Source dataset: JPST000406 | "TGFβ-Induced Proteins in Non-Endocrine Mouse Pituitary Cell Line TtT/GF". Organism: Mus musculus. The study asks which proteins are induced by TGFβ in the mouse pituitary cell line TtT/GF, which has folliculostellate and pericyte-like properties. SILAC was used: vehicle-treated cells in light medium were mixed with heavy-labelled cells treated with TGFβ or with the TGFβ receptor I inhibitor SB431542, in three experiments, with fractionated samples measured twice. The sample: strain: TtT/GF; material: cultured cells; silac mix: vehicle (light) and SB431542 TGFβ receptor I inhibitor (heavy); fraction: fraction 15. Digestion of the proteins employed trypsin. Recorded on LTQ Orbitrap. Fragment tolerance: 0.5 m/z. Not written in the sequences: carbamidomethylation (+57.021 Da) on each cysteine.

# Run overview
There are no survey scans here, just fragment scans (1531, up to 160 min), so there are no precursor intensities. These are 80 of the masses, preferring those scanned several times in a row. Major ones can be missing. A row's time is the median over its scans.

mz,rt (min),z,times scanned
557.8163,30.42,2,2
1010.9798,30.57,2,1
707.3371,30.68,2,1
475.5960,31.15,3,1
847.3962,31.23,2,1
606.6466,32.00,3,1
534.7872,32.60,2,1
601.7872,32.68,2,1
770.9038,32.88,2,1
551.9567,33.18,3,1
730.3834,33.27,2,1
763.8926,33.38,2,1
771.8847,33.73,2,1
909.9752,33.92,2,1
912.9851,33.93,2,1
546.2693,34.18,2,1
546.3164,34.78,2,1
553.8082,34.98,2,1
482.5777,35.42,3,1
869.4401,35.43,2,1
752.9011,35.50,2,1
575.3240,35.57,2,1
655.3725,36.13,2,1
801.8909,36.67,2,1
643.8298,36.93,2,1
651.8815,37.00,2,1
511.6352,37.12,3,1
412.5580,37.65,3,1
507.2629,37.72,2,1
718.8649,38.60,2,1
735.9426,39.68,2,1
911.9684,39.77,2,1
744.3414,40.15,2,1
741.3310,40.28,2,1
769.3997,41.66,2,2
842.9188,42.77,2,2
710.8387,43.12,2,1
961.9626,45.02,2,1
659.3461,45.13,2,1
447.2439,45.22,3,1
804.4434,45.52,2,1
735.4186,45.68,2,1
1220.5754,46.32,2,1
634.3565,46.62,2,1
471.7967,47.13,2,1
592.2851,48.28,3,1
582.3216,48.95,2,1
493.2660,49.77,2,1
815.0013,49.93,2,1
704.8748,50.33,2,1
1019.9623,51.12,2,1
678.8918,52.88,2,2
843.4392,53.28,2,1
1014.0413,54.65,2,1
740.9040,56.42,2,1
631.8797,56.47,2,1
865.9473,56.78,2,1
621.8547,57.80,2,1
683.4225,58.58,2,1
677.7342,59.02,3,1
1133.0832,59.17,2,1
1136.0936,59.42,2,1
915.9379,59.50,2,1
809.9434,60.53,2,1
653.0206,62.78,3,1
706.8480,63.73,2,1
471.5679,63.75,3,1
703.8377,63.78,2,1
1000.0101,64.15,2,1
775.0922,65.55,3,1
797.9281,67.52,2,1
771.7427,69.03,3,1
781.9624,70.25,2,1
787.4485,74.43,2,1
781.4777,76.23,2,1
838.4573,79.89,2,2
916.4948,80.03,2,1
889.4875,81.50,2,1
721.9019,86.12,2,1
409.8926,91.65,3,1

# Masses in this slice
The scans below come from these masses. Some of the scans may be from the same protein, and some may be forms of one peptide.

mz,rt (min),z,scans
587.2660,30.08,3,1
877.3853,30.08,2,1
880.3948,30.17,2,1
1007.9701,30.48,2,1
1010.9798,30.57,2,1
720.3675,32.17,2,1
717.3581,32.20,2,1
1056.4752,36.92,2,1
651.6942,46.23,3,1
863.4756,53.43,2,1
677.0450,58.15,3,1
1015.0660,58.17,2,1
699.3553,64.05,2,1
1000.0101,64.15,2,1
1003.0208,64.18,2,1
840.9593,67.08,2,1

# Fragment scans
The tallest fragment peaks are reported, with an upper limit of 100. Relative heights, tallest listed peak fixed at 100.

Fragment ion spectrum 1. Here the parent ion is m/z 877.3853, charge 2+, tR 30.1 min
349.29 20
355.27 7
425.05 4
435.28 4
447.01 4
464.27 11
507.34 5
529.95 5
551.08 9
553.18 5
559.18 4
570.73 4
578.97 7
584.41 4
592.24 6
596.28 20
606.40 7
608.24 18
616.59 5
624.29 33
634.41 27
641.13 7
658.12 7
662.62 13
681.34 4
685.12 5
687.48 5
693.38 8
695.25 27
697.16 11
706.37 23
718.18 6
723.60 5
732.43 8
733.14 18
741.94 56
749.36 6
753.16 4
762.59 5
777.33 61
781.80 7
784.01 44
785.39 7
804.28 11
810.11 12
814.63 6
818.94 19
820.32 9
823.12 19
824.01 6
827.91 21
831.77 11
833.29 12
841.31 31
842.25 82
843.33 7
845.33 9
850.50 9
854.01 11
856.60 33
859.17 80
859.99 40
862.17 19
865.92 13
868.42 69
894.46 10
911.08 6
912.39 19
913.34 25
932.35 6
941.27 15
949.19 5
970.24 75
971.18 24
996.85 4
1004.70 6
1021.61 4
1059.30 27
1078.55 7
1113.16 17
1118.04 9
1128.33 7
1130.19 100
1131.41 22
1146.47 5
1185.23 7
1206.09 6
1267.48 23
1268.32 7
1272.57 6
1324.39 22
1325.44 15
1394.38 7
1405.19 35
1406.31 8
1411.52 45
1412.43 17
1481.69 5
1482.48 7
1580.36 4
Peptide call: VTAASGHCGAFSGSDSSR
Assignment confidence: secure
Source protein: Constitutive coactivator of PPAR-gamma-like protein 1 (FAM120A, Q6A0A9)
Assignments:
349.29	y3
447.01	y4-NH3
464.27	y4
551.08	y5
596.28	a7
606.40	b7-H2O
608.24	y6
624.29	b7
634.41	y12++
662.62	y13++
695.25	y7
706.37	y14++
741.94	y15++
777.33	y16++
784.01	b8
818.94	y17-H2O++
827.91	y17++
841.31	b9
842.25	y8
843.33	y8 isotope
868.42	p-H2O++
912.39	b10
913.34	y9
970.24	y10
971.18	y10 isotope
1059.30	b11
1128.33	b12-H2O
1130.19	y11
1146.47	b12
1267.48	y12
1268.32	y12 isotope
1272.57	b14-H2O
1324.39	y13
1325.44	y13 isotope
1394.38	y14-NH3
1411.52	y14
1412.43	y14 isotope
1482.48	y15

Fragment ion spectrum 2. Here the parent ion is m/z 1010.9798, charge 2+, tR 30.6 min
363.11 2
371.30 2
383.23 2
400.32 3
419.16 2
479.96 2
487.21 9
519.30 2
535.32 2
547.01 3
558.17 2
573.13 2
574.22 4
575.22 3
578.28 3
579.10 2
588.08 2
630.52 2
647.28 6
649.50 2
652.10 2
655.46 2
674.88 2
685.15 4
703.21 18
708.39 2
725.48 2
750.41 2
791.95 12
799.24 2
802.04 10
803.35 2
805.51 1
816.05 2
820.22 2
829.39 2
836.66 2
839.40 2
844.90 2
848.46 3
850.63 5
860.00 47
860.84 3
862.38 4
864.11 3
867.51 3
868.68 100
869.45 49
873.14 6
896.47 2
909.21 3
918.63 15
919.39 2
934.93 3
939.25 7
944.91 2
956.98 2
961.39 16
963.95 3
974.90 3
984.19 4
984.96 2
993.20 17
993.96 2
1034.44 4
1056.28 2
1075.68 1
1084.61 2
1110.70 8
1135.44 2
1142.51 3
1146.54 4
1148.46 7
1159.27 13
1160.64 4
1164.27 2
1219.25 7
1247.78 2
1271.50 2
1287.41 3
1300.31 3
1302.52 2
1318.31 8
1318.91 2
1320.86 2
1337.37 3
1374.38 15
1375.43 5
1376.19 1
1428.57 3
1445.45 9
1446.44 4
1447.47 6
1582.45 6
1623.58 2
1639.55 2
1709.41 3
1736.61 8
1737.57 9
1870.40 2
Peptide call: GQVPGHASQGTQAVESSCSK[Label:13C(6)]
Assignment confidence: secure
Source protein: Leucine zipper protein 1 (Luzp1, Q8R4U7)
Assignments:
487.21	y4
558.17	b6-H2O
574.22	y5
647.28	b7
685.15	y6-H2O
703.21	y6
791.95	y15++
802.04	y7
860.00	y17-H2O++
862.38	b9
868.68	y17++
873.14	y8
918.63	y18++
984.19	y9-NH3
1148.46	b12
1159.27	y11
1219.25	b13
1287.41	y12
1300.31	b14-H2O
1318.31	b14
1374.38	y13
1375.43	y13 isotope
1445.45	y14
1446.44	y14 isotope
1447.47	b15
1582.45	y15
1736.61	y17
1737.57	y17 isotope

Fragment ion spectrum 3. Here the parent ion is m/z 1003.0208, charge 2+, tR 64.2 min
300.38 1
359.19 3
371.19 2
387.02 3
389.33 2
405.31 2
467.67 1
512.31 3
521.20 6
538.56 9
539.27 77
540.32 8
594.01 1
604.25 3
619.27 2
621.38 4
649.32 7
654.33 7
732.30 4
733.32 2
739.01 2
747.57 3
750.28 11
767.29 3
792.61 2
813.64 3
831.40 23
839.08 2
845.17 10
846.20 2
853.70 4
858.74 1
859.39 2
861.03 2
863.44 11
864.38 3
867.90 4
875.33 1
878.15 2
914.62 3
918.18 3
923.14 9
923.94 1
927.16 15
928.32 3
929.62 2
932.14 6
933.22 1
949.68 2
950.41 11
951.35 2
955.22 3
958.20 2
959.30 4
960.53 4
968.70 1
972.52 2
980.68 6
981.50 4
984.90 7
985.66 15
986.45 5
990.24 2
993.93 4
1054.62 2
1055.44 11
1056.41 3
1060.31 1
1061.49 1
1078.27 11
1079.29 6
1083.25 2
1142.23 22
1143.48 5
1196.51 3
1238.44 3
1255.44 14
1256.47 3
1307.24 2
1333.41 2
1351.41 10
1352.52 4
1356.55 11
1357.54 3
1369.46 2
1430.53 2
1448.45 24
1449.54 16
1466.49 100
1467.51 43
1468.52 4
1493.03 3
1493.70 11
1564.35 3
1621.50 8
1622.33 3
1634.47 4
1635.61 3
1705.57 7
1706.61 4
Peptide call: AAQIGAHTLSGACLDPAAFK[Label:13C(6)]
Assignment confidence: secure
Source protein: Electron transfer flavoprotein-ubiquinone oxidoreductase, mitochondrial (Etfdh, Q921G7)
Assignments:
512.31	b6
521.20	y5-H2O
539.27	y5
540.32	y5 isotope
649.32	b7
654.33	y6
732.30	b8-H2O
750.28	b8
767.29	y7
845.17	b9-H2O
863.44	b9
864.38	b9 isotope
867.90	y17++
927.16	y8
928.32	y8 isotope
950.41	b10
951.35	b10 isotope
993.93	p-H2O++
1055.44	y10
1056.41	y10 isotope
1078.27	b12
1079.29	b12 isotope
1142.23	y11
1255.44	y12
1256.47	y12 isotope
1351.41	b14
1352.52	b14 isotope
1356.55	y13
1357.54	y13 isotope
1448.45	b15-H2O
1466.49	b15
1467.51	b15 isotope
1493.70	y14
1621.50	y16
1622.33	y16 isotope
1634.47	b17
1635.61	b17 isotope
1705.57	b18
1706.61	b18 isotope

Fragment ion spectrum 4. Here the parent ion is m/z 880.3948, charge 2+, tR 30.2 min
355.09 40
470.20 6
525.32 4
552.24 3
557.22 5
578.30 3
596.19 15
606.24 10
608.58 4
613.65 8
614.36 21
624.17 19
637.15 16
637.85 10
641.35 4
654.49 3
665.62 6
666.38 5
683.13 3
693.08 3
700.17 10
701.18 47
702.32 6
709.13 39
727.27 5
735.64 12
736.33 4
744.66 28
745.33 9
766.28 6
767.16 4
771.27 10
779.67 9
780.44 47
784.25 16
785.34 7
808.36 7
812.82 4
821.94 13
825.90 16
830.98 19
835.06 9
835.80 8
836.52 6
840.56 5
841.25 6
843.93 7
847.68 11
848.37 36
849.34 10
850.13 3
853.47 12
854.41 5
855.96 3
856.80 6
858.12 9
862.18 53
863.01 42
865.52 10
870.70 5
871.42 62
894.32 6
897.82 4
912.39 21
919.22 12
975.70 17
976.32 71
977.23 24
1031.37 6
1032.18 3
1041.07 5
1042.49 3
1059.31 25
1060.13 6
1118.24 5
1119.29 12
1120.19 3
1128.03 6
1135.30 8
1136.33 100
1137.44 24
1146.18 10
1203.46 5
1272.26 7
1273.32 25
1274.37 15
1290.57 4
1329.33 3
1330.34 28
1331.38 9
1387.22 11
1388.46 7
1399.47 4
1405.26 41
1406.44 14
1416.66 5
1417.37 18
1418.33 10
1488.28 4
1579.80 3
Relative to scan 1, the neutral mass is about 6.02 Da heavier. Shared peaks include scan 1's b7, b8, b9, b10, b11 and b12. Moved by the same mass: scan 1's y3 to 355.09, y4 to 470.20, y5 to 557.22, y6 to 614.36, y7 to 701.18.
Peptide call: VTAASGHCGAFSGSDSSR[Label:13C(6)]
Assignment confidence: secure
Source protein: Constitutive coactivator of PPAR-gamma-like protein 1 (FAM120A, Q6A0A9)
Assignments:
355.09	y3
470.20	y4
557.22	y5
596.19	a7 or y6-H2O
606.24	b7-H2O
614.36	y6
624.17	b7
637.15	y12++
665.62	y13++
683.13	y7-H2O
701.18	y7
702.32	y7 isotope
709.13	y14++
744.66	y15++
766.28	b8-H2O
780.44	y16++
784.25	b8
785.34	b8 isotope
821.94	y17-H2O++
830.98	y17++
841.25	b9
848.37	y8
849.34	y8 isotope
871.42	p-H2O++
894.32	b10-H2O
912.39	b10
919.22	y9
976.32	y10
977.23	y10 isotope
1031.37	a11
1059.31	b11
1060.13	b11 isotope
1119.29	y11-NH3
1120.19	y11-NH3 isotope
1136.33	y11
1137.44	y11 isotope
1146.18	b12
1203.46	b13
1273.32	y12
1274.37	y12 isotope
1290.57	b14
1330.34	y13
1331.38	y13 isotope
1399.47	y14-H2O
1405.26	b15
1406.44	b15 isotope
1417.37	y14
1418.33	y14 isotope

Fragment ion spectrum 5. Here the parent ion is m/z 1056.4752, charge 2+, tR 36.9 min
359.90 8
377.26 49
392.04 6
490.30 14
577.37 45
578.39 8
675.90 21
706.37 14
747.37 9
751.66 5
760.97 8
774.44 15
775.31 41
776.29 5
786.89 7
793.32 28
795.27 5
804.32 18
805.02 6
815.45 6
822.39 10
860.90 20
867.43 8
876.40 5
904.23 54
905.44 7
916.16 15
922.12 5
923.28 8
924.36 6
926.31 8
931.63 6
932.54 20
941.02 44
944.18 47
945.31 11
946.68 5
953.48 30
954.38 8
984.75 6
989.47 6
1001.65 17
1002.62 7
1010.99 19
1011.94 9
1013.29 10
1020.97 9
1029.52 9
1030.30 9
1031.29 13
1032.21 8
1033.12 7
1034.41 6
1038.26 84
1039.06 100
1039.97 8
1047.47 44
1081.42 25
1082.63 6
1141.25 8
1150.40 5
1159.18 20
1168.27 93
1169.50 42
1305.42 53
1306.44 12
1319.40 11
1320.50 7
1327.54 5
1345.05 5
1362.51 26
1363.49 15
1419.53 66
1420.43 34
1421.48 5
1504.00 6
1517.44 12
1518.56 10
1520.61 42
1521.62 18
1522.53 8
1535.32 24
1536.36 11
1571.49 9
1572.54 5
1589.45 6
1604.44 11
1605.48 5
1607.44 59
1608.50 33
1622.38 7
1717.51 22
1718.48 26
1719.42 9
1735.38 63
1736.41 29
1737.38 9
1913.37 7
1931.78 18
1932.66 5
Peptide call: ACCISTGGHSQCSESLPVR[Label:13C(6)]
Assignment confidence: secure
Source protein: Fibronectin type III domain-containing protein 3B (Fndc3b, Q6NWW9)
Assignments:
377.26	y3
392.04	b3
490.30	y4
577.37	y5
578.39	y5 isotope
706.37	y6
760.97	y14++
775.31	y7-H2O
793.32	y7
795.27	y15-H2O++
804.32	y15++
860.90	y16++
926.31	b9-H2O
941.02	y17++
944.18	b9
945.31	b9 isotope
953.48	y8
954.38	y8 isotope
1013.29	b10-H2O
1020.97	y18++
1031.29	b10
1032.21	b10 isotope
1047.47	p-H2O++
1081.42	y9
1141.25	b11-H2O
1150.40	y10-H2O
1159.18	b11
1168.27	y10
1305.42	y11
1306.44	y11 isotope
1319.40	b12
1320.50	b12 isotope
1362.51	y12
1363.49	y12 isotope
1419.53	y13
1420.43	y13 isotope
1517.44	b14-H2O
1518.56	b14-H2O isotope
1520.61	y14
1521.62	y14 isotope
1535.32	b14
1536.36	b14 isotope
1604.44	b15-H2O
1607.44	y15
1608.50	y15 isotope
1622.38	b15
1717.51	b16-H2O
1718.48	b16-NH3
1719.42	b16-NH3 isotope
1735.38	b16
1736.41	b16 isotope
1931.78	b18
1932.66	b18 isotope

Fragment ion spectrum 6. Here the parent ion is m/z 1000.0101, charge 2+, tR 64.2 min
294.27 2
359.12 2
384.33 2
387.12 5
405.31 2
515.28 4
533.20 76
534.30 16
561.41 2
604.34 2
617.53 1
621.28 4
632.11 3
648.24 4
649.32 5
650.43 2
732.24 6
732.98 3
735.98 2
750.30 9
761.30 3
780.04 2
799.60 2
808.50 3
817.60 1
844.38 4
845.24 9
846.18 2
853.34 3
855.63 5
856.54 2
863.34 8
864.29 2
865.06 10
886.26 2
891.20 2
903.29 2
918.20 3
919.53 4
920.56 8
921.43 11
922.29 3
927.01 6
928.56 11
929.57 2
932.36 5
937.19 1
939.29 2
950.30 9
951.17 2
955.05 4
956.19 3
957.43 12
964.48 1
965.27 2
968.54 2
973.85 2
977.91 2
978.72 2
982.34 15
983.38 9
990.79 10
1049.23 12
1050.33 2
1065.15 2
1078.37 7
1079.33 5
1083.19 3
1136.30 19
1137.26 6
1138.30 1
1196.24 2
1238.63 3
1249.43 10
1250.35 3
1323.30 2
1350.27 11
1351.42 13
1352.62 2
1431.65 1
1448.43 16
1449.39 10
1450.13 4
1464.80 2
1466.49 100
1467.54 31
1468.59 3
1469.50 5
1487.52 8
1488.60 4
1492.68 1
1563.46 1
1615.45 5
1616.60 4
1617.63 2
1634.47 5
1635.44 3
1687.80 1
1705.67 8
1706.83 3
Compared with scan 3, the neutral mass is about 6.02 Da lighter. The peaks in common include that scan's b8, b9, b10, b12, b14, b15, b17 and b18. Moved by the same mass: that scan's y5 to 533.20, y6 to 648.24, y7 to 761.30, y8 to 921.43, y10 to 1049.23.
Peptide call: AAQIGAHTLSGACLDPAAFK
Assignment confidence: secure
Source protein: Electron transfer flavoprotein-ubiquinone oxidoreductase, mitochondrial (Etfdh, Q921G7)
Assignments:
533.20	y5
534.30	y5 isotope
621.28	a7
632.11	b7-NH3
648.24	y6
649.32	b7
650.43	b7 isotope
732.24	b8-H2O
750.30	b8
761.30	y7
845.24	b9-H2O
863.34	b9
864.29	b9 isotope
865.06	y17++
921.43	y8
932.36	b10-H2O
950.30	b10
951.17	b10 isotope
990.79	p-H2O++
1049.23	y10
1050.33	y10 isotope
1078.37	b12
1079.33	b12 isotope
1136.30	y11
1137.26	y11 isotope
1249.43	y12
1250.35	y12 isotope
1350.27	y13
1351.42	b14
1448.43	b15-H2O
1449.39	b15-H2O isotope
1466.49	b15
1467.54	b15 isotope
1469.50	y14-H2O
1487.52	y14
1488.60	y14 isotope
1615.45	y16
1634.47	b17
1635.44	b17 isotope
1705.67	b18
1706.83	b18 isotope

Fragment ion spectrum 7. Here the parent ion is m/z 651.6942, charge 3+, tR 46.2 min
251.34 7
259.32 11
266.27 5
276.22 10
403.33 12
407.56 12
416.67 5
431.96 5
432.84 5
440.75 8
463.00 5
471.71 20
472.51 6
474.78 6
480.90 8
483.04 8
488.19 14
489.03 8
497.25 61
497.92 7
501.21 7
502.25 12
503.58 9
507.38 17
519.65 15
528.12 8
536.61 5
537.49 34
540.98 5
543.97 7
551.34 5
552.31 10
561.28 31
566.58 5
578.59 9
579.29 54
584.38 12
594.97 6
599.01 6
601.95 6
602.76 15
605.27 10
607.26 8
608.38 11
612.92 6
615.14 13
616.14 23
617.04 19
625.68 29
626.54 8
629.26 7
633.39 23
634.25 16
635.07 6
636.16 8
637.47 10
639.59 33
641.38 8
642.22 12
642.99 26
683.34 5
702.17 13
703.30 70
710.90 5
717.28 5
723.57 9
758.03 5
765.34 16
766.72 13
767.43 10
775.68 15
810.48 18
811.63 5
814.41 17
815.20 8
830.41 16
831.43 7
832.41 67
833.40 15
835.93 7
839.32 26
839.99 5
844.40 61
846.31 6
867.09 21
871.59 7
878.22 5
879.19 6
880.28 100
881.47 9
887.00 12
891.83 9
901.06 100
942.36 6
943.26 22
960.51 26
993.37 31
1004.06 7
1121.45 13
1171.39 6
Peptide call: LR[Label:13C(6)]PQTYDLQESNVHLK[Label:13C(6)]
Assignment confidence: secure
Source protein: Septin-8 (Septin8, Q8CHH9)
Assignments:
266.27	y2
276.22	b2
403.33	y3
440.75	b7++
480.90	y8++
488.19	b8-H2O++
497.25	b8++
501.21	b4
502.25	y4
537.49	y9++
552.31	b9-H2O++
561.28	b9++
616.14	y5
625.68	b10++
703.30	y6
765.34	b6
775.68	b13++
814.41	y7-H2O
832.41	y7
833.40	y7 isotope
839.32	y14++
844.40	b14++
880.28	b7
881.47	b7 isotope
901.06	b15++
960.51	y8
993.37	b8
1121.45	b9

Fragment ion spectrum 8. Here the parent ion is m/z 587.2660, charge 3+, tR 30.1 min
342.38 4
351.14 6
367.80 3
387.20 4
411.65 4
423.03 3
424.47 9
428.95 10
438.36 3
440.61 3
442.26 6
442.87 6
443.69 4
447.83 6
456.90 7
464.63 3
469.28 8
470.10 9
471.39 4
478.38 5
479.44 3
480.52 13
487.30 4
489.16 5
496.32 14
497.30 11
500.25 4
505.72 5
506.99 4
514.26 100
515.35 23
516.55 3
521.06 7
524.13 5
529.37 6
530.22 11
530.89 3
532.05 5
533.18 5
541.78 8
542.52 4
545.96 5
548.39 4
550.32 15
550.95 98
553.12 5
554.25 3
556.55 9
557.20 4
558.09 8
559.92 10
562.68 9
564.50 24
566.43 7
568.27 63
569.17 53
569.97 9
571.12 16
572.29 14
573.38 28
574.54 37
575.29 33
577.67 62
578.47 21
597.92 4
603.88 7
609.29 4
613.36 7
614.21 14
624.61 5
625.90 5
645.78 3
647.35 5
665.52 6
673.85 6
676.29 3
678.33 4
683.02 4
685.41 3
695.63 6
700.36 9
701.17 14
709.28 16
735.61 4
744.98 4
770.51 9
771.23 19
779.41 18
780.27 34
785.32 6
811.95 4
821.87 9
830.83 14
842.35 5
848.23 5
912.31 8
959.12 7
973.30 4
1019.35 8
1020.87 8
Same neutral mass as scan 4, at another charge and at about the same time. The peaks in common include scan 4's b10, y4, y5, y6, y7, y14++, y16++ and y17++.
Peptide call: VTAASGHCGAFSGSDSSR[Label:13C(6)]
Assignment confidence: secure
Source protein: Constitutive coactivator of PPAR-gamma-like protein 1 (FAM120A, Q6A0A9)
Assignments:
470.10	y4
487.30	b6
530.22	b11++
557.20	y5
559.92	y11-H2O++
614.21	y6
701.17	y7
709.28	y14++
780.27	y16++
830.83	y17++
912.31	b10

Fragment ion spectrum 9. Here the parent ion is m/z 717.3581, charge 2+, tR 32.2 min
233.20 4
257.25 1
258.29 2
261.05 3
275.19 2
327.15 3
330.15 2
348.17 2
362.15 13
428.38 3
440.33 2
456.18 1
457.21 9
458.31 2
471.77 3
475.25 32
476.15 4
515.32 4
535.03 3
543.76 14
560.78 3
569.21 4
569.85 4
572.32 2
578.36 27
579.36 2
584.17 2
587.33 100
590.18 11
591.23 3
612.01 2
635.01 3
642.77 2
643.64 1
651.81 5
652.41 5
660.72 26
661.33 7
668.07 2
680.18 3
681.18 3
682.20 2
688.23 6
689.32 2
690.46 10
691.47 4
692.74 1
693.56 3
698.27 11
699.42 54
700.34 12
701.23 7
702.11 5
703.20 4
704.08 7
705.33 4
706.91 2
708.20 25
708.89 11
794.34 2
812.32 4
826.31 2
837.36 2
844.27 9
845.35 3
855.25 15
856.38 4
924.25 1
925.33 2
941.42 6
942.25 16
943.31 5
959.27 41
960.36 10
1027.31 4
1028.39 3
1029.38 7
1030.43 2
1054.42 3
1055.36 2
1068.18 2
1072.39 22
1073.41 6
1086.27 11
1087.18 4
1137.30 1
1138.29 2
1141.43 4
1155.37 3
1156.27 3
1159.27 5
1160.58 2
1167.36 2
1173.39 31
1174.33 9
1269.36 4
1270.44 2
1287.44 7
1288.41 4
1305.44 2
Peptide call: IFSGSSHQDLSQK
Assignment confidence: probable
Lower-ranked matches: LFSGSSHQDLSQK - outside chance
I/L variants: identical fragment masses.
Source protein: Ribose-phosphate pyrophosphokinase 1 (Prps1, Q9D7G0)
Assignments under the best match:
261.05	b2
330.15	b3-H2O
362.15	y3
457.21	y4-H2O
458.31	y4-H2O isotope
475.25	y4
476.15	y4 isotope
543.76	y10++
578.36	y11-H2O++
587.33	y11++
590.18	y5
591.23	y5 isotope
660.72	y12++
688.23	a7
698.27	b7-H2O
708.20	p-H2O++
844.27	b8
845.35	b8 isotope
855.25	y7
856.38	y7 isotope
942.25	y8 or b9-NH3
959.27	b9
960.36	b9 isotope
1029.38	y9
1030.43	y9 isotope
1054.42	b10-H2O
1072.39	b10
1073.41	b10 isotope
1086.27	y10
1087.18	y10 isotope
1141.43	b11-H2O
1155.37	y11-H2O
1173.39	y11
1174.33	y11 isotope
1269.36	b12-H2O
1287.44	b12
1288.41	b12 isotope

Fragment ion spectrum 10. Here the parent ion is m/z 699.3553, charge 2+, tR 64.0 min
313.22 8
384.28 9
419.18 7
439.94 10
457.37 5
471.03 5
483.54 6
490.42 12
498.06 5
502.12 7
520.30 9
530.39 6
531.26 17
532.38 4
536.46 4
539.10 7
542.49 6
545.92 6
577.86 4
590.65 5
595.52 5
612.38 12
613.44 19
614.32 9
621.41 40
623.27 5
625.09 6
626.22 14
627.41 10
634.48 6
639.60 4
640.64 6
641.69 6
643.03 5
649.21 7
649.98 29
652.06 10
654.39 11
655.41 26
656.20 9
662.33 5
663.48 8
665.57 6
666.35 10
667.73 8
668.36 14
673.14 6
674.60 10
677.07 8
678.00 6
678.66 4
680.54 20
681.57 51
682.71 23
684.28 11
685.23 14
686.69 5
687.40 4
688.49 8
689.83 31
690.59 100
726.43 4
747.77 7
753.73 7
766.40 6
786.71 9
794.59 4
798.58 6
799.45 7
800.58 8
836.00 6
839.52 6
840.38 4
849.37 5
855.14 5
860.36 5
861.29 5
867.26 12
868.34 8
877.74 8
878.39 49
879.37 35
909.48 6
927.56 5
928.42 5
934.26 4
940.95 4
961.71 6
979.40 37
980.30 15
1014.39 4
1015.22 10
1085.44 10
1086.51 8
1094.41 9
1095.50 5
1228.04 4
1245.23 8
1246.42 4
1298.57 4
Peptide call: VGFDTPLHFACK[Label:13C(6)]
Assignment confidence: secure
Source protein: Ankyrin repeat and LEM domain-containing protein 2 (Ankle2, Q6P1H6)
Assignments:
313.22	y2
384.28	y3
419.18	b4
439.94	y7++
490.42	y8++
502.12	b5-H2O
520.30	b5
531.26	y4
532.38	y4 isotope
612.38	y10-H2O++
621.41	y10++
649.98	y11++
668.36	y5
690.59	p-H2O++
849.37	b8-H2O
867.26	b8
868.34	b8 isotope
878.39	y7
879.37	y7 isotope
979.40	y8
980.30	y8 isotope
1014.39	b9
1085.44	b10
1086.51	b10 isotope
1094.41	y9
1095.50	y9 isotope
1298.57	y11

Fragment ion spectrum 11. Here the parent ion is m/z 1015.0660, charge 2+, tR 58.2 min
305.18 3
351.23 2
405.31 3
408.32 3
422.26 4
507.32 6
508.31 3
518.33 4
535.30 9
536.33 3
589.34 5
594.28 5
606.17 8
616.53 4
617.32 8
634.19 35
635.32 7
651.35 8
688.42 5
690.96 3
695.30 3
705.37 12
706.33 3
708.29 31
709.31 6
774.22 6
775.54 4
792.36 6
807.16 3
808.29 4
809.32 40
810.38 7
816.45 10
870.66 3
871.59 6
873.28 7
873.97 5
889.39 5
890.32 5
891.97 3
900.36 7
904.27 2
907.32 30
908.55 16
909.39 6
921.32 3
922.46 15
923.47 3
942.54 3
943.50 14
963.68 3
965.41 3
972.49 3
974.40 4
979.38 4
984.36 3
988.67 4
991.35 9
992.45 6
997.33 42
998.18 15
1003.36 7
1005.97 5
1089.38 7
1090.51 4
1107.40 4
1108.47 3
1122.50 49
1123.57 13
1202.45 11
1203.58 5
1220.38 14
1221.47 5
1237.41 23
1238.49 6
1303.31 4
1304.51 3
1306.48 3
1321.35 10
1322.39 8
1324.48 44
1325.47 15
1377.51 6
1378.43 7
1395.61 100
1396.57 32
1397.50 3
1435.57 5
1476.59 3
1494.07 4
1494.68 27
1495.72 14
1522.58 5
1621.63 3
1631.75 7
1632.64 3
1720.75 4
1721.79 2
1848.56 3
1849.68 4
Peptide call: LVANHVASDISLTGGSVVQR[Label:13C(6)]
Assignment confidence: secure
Source protein: Protein sel-1 homolog 1 (Sel1l, Q9Z2G6)
Assignments:
535.30	b5
536.33	b5 isotope
594.28	y5
606.17	a6
617.32	b6-NH3
634.19	b6
635.32	b6 isotope
651.35	y6
705.37	b7
706.33	b7 isotope
708.29	y7
709.31	y7 isotope
774.22	b8-H2O
809.32	y8
810.38	y8 isotope
816.45	y16++
873.28	y17++
889.39	b9-H2O
890.32	b9-NH3
907.32	b9
922.46	y9
923.47	y9 isotope
991.35	y10-H2O
1003.36	b10-NH3
1005.97	p-H2O++
1089.38	b11-H2O
1107.40	b11
1108.47	b11 isotope
1122.50	y11
1123.57	y11 isotope
1202.45	b12-H2O
1220.38	b12 or y12-NH3
1237.41	y12
1238.49	y12 isotope
1306.48	y13-H2O
1324.48	y13
1325.47	y13 isotope
1377.51	y14-H2O
1395.61	y14
1396.57	y14 isotope
1435.57	b15
1476.59	y15-H2O
1494.68	y15
1495.72	y15 isotope
1522.58	b16
1621.63	b17
1631.75	y16
1632.64	y16 isotope
1720.75	b18
1721.79	b18 isotope

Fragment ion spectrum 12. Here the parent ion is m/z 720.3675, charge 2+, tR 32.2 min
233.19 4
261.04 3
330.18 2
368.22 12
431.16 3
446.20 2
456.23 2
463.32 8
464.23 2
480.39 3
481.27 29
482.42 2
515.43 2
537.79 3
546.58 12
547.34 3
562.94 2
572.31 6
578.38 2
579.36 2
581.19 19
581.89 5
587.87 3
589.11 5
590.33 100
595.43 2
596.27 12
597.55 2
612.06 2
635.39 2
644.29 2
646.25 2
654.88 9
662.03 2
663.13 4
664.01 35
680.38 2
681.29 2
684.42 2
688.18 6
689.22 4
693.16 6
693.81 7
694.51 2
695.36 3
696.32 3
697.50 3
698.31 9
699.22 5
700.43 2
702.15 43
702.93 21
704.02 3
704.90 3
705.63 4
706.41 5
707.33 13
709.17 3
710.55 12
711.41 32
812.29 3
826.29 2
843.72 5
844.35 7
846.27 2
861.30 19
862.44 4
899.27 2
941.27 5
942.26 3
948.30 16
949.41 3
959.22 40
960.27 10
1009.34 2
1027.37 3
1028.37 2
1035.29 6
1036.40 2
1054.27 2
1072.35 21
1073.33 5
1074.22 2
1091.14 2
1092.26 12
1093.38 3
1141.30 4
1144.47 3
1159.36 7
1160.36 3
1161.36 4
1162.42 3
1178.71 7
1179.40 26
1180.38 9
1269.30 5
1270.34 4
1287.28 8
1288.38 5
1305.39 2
Peptide call: IFSGSSHQDLSQK[Label:13C(6)]
Assignment confidence: uncertain
Lower-ranked matches: LFSGSSHQDLSQK[Label:13C(6)] - uncertain
I/L variants: identical fragment masses.
Source protein: Ribose-phosphate pyrophosphokinase 1 (Prps1, Q9D7G0)
Assignments under the best match:
261.04	b2
368.22	y3
481.27	y4
482.42	y4 isotope
546.58	y10++
581.19	y11-H2O++
590.33	y11++
596.27	y5
654.88	y12-H2O++
664.01	y12++
698.31	b7-H2O
699.22	b7-H2O isotope
707.33	y6-NH3
711.41	p-H2O++
861.30	y7
862.44	y7 isotope
941.27	b9-H2O
948.30	y8
949.41	y8 isotope
959.22	b9
960.27	b9 isotope
1035.29	y9
1036.40	y9 isotope
1072.35	b10
1073.33	b10 isotope
1092.26	y10
1093.38	y10 isotope
1141.30	b11-H2O
1159.36	b11
1160.36	b11 isotope
1161.36	y11-H2O
1179.40	y11
1180.38	y11 isotope

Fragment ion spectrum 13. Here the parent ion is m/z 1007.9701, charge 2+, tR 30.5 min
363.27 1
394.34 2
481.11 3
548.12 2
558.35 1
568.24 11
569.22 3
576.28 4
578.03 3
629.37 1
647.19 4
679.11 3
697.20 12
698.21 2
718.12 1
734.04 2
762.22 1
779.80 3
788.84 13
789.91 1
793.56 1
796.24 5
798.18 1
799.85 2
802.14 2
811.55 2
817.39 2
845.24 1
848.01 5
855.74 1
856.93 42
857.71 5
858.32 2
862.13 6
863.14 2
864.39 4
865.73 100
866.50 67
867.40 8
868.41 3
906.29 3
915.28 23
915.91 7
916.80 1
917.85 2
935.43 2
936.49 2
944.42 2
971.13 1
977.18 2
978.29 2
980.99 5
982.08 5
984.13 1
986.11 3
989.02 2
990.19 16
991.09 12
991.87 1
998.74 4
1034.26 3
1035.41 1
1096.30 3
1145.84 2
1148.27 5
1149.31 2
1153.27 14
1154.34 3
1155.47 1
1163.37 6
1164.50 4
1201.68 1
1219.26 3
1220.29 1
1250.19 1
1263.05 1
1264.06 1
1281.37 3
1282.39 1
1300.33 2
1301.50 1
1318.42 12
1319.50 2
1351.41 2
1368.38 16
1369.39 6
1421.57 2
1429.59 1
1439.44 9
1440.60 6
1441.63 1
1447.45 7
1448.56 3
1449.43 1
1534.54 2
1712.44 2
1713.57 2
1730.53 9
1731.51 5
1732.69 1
Relative to scan 2, this peptide measures about 6.02 Da lighter. Shared peaks include scan 2's b7, b9, b12, b13, b14 and b15. Shifted by that mass: that scan's y4 to 481.11, y6 to 697.20, y7 to 796.24, y11 to 1153.27, y12 to 1281.37.
Peptide call: GQVPGHASQGTQAVESSCSK
Assignment confidence: secure
Source protein: Leucine zipper protein 1 (Luzp1, Q8R4U7)
Assignments:
481.11	y4
568.24	y5 or y11-H2O++
647.19	b7
679.11	y6-H2O
697.20	y6
698.21	y6 isotope
734.04	b8
788.84	y15++
796.24	y7
817.39	y16++
856.93	y17-H2O++
862.13	b9
863.14	b9 isotope
865.73	y17++
915.28	y18++
977.18	y9-H2O
998.74	p-H2O++
1096.30	y10
1148.27	b12
1149.31	b12 isotope
1153.27	y11
1154.34	y11 isotope
1219.26	b13
1220.29	b13 isotope
1281.37	y12
1282.39	y12 isotope
1318.42	b14
1319.50	b14 isotope
1368.38	y13
1369.39	y13 isotope
1439.44	y14
1440.60	y14 isotope
1447.45	b15
1448.56	b15 isotope
1730.53	y17
1731.51	y17 isotope

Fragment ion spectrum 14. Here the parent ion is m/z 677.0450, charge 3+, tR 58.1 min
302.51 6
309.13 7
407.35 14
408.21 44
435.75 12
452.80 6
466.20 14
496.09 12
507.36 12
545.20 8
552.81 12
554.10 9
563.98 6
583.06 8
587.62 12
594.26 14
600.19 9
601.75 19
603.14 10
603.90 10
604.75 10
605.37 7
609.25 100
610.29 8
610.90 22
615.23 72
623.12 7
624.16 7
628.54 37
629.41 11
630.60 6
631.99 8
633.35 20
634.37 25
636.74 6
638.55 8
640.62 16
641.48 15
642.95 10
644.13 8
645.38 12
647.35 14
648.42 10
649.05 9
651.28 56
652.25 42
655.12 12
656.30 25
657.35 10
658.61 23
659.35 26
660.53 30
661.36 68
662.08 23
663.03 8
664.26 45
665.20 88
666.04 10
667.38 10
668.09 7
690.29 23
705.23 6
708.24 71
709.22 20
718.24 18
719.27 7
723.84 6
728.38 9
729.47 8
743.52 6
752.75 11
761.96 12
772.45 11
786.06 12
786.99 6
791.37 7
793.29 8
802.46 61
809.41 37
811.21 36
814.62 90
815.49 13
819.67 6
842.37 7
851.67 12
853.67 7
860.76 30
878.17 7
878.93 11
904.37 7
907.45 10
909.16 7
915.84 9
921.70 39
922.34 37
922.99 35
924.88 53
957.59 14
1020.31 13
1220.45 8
Same neutral mass as scan 11, in a different charge state and at about the same time. Shared peaks include scan 11's b6, b7, b9, y5, y6, y7, y8 and y9.
Peptide call: LVANHVASDISLTGGSVVQR[Label:13C(6)]
Assignment confidence: secure
Source protein: Protein sel-1 homolog 1 (Sel1l, Q9Z2G6)
Assignments:
309.13	y2
408.21	y3
507.36	y4
554.10	b11++
594.26	y5
634.37	b6
651.28	y6
661.36	b13++
705.23	b7
708.24	y7
709.22	y7 isotope
718.24	b15++
761.96	b16++
791.37	y8-H2O
802.46	b17-H2O++
809.41	y8
811.21	b17++
907.45	b9
909.16	y18++
922.34	y9
924.88	b19++
1020.31	b10

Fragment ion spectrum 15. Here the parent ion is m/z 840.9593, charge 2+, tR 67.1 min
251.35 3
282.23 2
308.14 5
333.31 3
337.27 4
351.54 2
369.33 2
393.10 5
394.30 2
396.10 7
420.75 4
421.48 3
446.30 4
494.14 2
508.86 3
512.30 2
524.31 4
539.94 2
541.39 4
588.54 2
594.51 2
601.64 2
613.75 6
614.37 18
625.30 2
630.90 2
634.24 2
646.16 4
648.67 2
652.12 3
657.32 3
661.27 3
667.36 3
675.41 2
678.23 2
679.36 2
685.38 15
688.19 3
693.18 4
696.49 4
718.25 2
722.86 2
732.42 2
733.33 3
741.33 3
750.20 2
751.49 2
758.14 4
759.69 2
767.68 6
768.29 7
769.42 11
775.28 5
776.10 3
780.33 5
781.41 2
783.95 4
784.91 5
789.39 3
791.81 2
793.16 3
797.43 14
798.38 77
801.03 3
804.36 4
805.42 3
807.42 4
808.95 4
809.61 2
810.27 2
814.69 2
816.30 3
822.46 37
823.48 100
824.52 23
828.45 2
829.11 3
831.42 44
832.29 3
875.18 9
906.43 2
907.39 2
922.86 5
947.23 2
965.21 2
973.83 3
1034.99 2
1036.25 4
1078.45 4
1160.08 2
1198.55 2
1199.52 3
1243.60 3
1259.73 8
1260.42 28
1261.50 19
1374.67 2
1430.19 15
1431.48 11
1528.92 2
Peptide call: LHGLPEQFLYGTATK[Label:13C(6)]
Assignment confidence: favoured
Source protein: DNA topoisomerase 2-beta (Top2b, Q64511), if the peptide is right
Assignments:
393.10	a4
646.16	y6
741.33	y7-H2O
775.28	b7
776.10	b7 isotope
906.43	y8
907.39	y8 isotope
1198.55	b10
1243.60	y11-NH3
1260.42	y11
1261.50	y11 isotope

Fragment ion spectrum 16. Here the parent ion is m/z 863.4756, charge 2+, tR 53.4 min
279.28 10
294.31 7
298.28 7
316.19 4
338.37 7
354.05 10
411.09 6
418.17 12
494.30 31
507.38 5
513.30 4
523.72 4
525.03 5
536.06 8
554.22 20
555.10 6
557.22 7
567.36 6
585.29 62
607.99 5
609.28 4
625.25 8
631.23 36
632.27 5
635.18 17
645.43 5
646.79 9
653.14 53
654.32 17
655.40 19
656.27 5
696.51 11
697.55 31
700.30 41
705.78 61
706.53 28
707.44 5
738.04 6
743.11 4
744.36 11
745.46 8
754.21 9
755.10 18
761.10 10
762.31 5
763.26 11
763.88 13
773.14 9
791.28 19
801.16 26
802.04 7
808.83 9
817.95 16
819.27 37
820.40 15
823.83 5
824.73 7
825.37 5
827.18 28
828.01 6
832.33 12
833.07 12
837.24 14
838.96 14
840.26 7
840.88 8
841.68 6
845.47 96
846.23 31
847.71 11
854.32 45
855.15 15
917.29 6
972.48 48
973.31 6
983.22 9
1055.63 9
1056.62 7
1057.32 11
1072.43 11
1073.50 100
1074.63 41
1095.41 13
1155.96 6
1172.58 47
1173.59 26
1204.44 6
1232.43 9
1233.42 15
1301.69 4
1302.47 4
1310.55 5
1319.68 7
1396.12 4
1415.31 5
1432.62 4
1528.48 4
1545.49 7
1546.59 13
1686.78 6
Peptide call: SLDTHVTNNLHSIIR[Label:13C(6)]
Assignment confidence: secure
Source protein: Tubulin--tyrosine ligase-like protein 12 (Ttll12, Q3UDE2)
Assignments:
316.19	b3
494.30	y4
536.06	b5-H2O
554.22	b5
555.10	b5 isotope
625.25	a6
631.23	y5
632.27	y5 isotope
635.18	b6-H2O
653.14	b6
654.32	b6 isotope
655.40	y11++
705.78	y12++
744.36	y6
754.21	b7
763.26	y13++
854.32	p-H2O++
972.48	y8
973.31	y8 isotope
1073.50	y9
1074.63	y9 isotope
1095.41	b10
1172.58	y10
1173.59	y10 isotope
1204.44	a11
1232.43	b11
1319.68	b12
1432.62	b13

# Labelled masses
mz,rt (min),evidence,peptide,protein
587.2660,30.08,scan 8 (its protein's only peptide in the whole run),VTAASGHCGAFSGSDSSR[Label:13C(6)],FAM120A (rests on one peptide)
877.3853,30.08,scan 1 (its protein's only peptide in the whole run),VTAASGHCGAFSGSDSSR,FAM120A (rests on one peptide)
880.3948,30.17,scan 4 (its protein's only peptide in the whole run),VTAASGHCGAFSGSDSSR[Label:13C(6)],FAM120A (rests on one peptide)
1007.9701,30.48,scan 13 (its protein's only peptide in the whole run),GQVPGHASQGTQAVESSCSK,Luzp1 (rests on one peptide)
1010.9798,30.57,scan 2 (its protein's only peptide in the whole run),GQVPGHASQGTQAVESSCSK[Label:13C(6)],Luzp1 (rests on one peptide)
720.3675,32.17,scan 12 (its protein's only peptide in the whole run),IFSGSSHQDLSQK[Label:13C(6)] (I or L uncertain),Prps1 (rests on one peptide)
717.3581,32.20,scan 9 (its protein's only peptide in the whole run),IFSGSSHQDLSQK,Prps1 (rests on one peptide)
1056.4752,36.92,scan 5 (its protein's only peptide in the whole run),ACCISTGGHSQCSESLPVR[Label:13C(6)],Fndc3b (rests on one peptide)
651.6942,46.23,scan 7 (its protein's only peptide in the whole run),LR[Label:13C(6)]PQTYDLQESNVHLK[Label:13C(6)],Septin8 (rests on one peptide)
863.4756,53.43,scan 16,SLDTHVTNNLHSIIR[Label:13C(6)],Ttll12
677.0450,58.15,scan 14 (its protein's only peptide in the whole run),LVANHVASDISLTGGSVVQR[Label:13C(6)],Sel1l (rests on one peptide)
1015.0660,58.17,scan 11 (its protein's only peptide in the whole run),LVANHVASDISLTGGSVVQR[Label:13C(6)],Sel1l (rests on one peptide)
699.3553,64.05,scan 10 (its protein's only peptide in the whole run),VGFDTPLHFACK[Label:13C(6)],Ankle2 (rests on one peptide)
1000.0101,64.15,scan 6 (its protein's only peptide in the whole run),AAQIGAHTLSGACLDPAAFK,Etfdh (rests on one peptide)
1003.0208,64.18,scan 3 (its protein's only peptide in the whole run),AAQIGAHTLSGACLDPAAFK[Label:13C(6)],Etfdh (rests on one peptide)
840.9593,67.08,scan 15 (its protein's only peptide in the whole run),LHGLPEQFLYGTATK[Label:13C(6)] (uncertain),"Top2b, if the peptide is right (rests on one peptide)"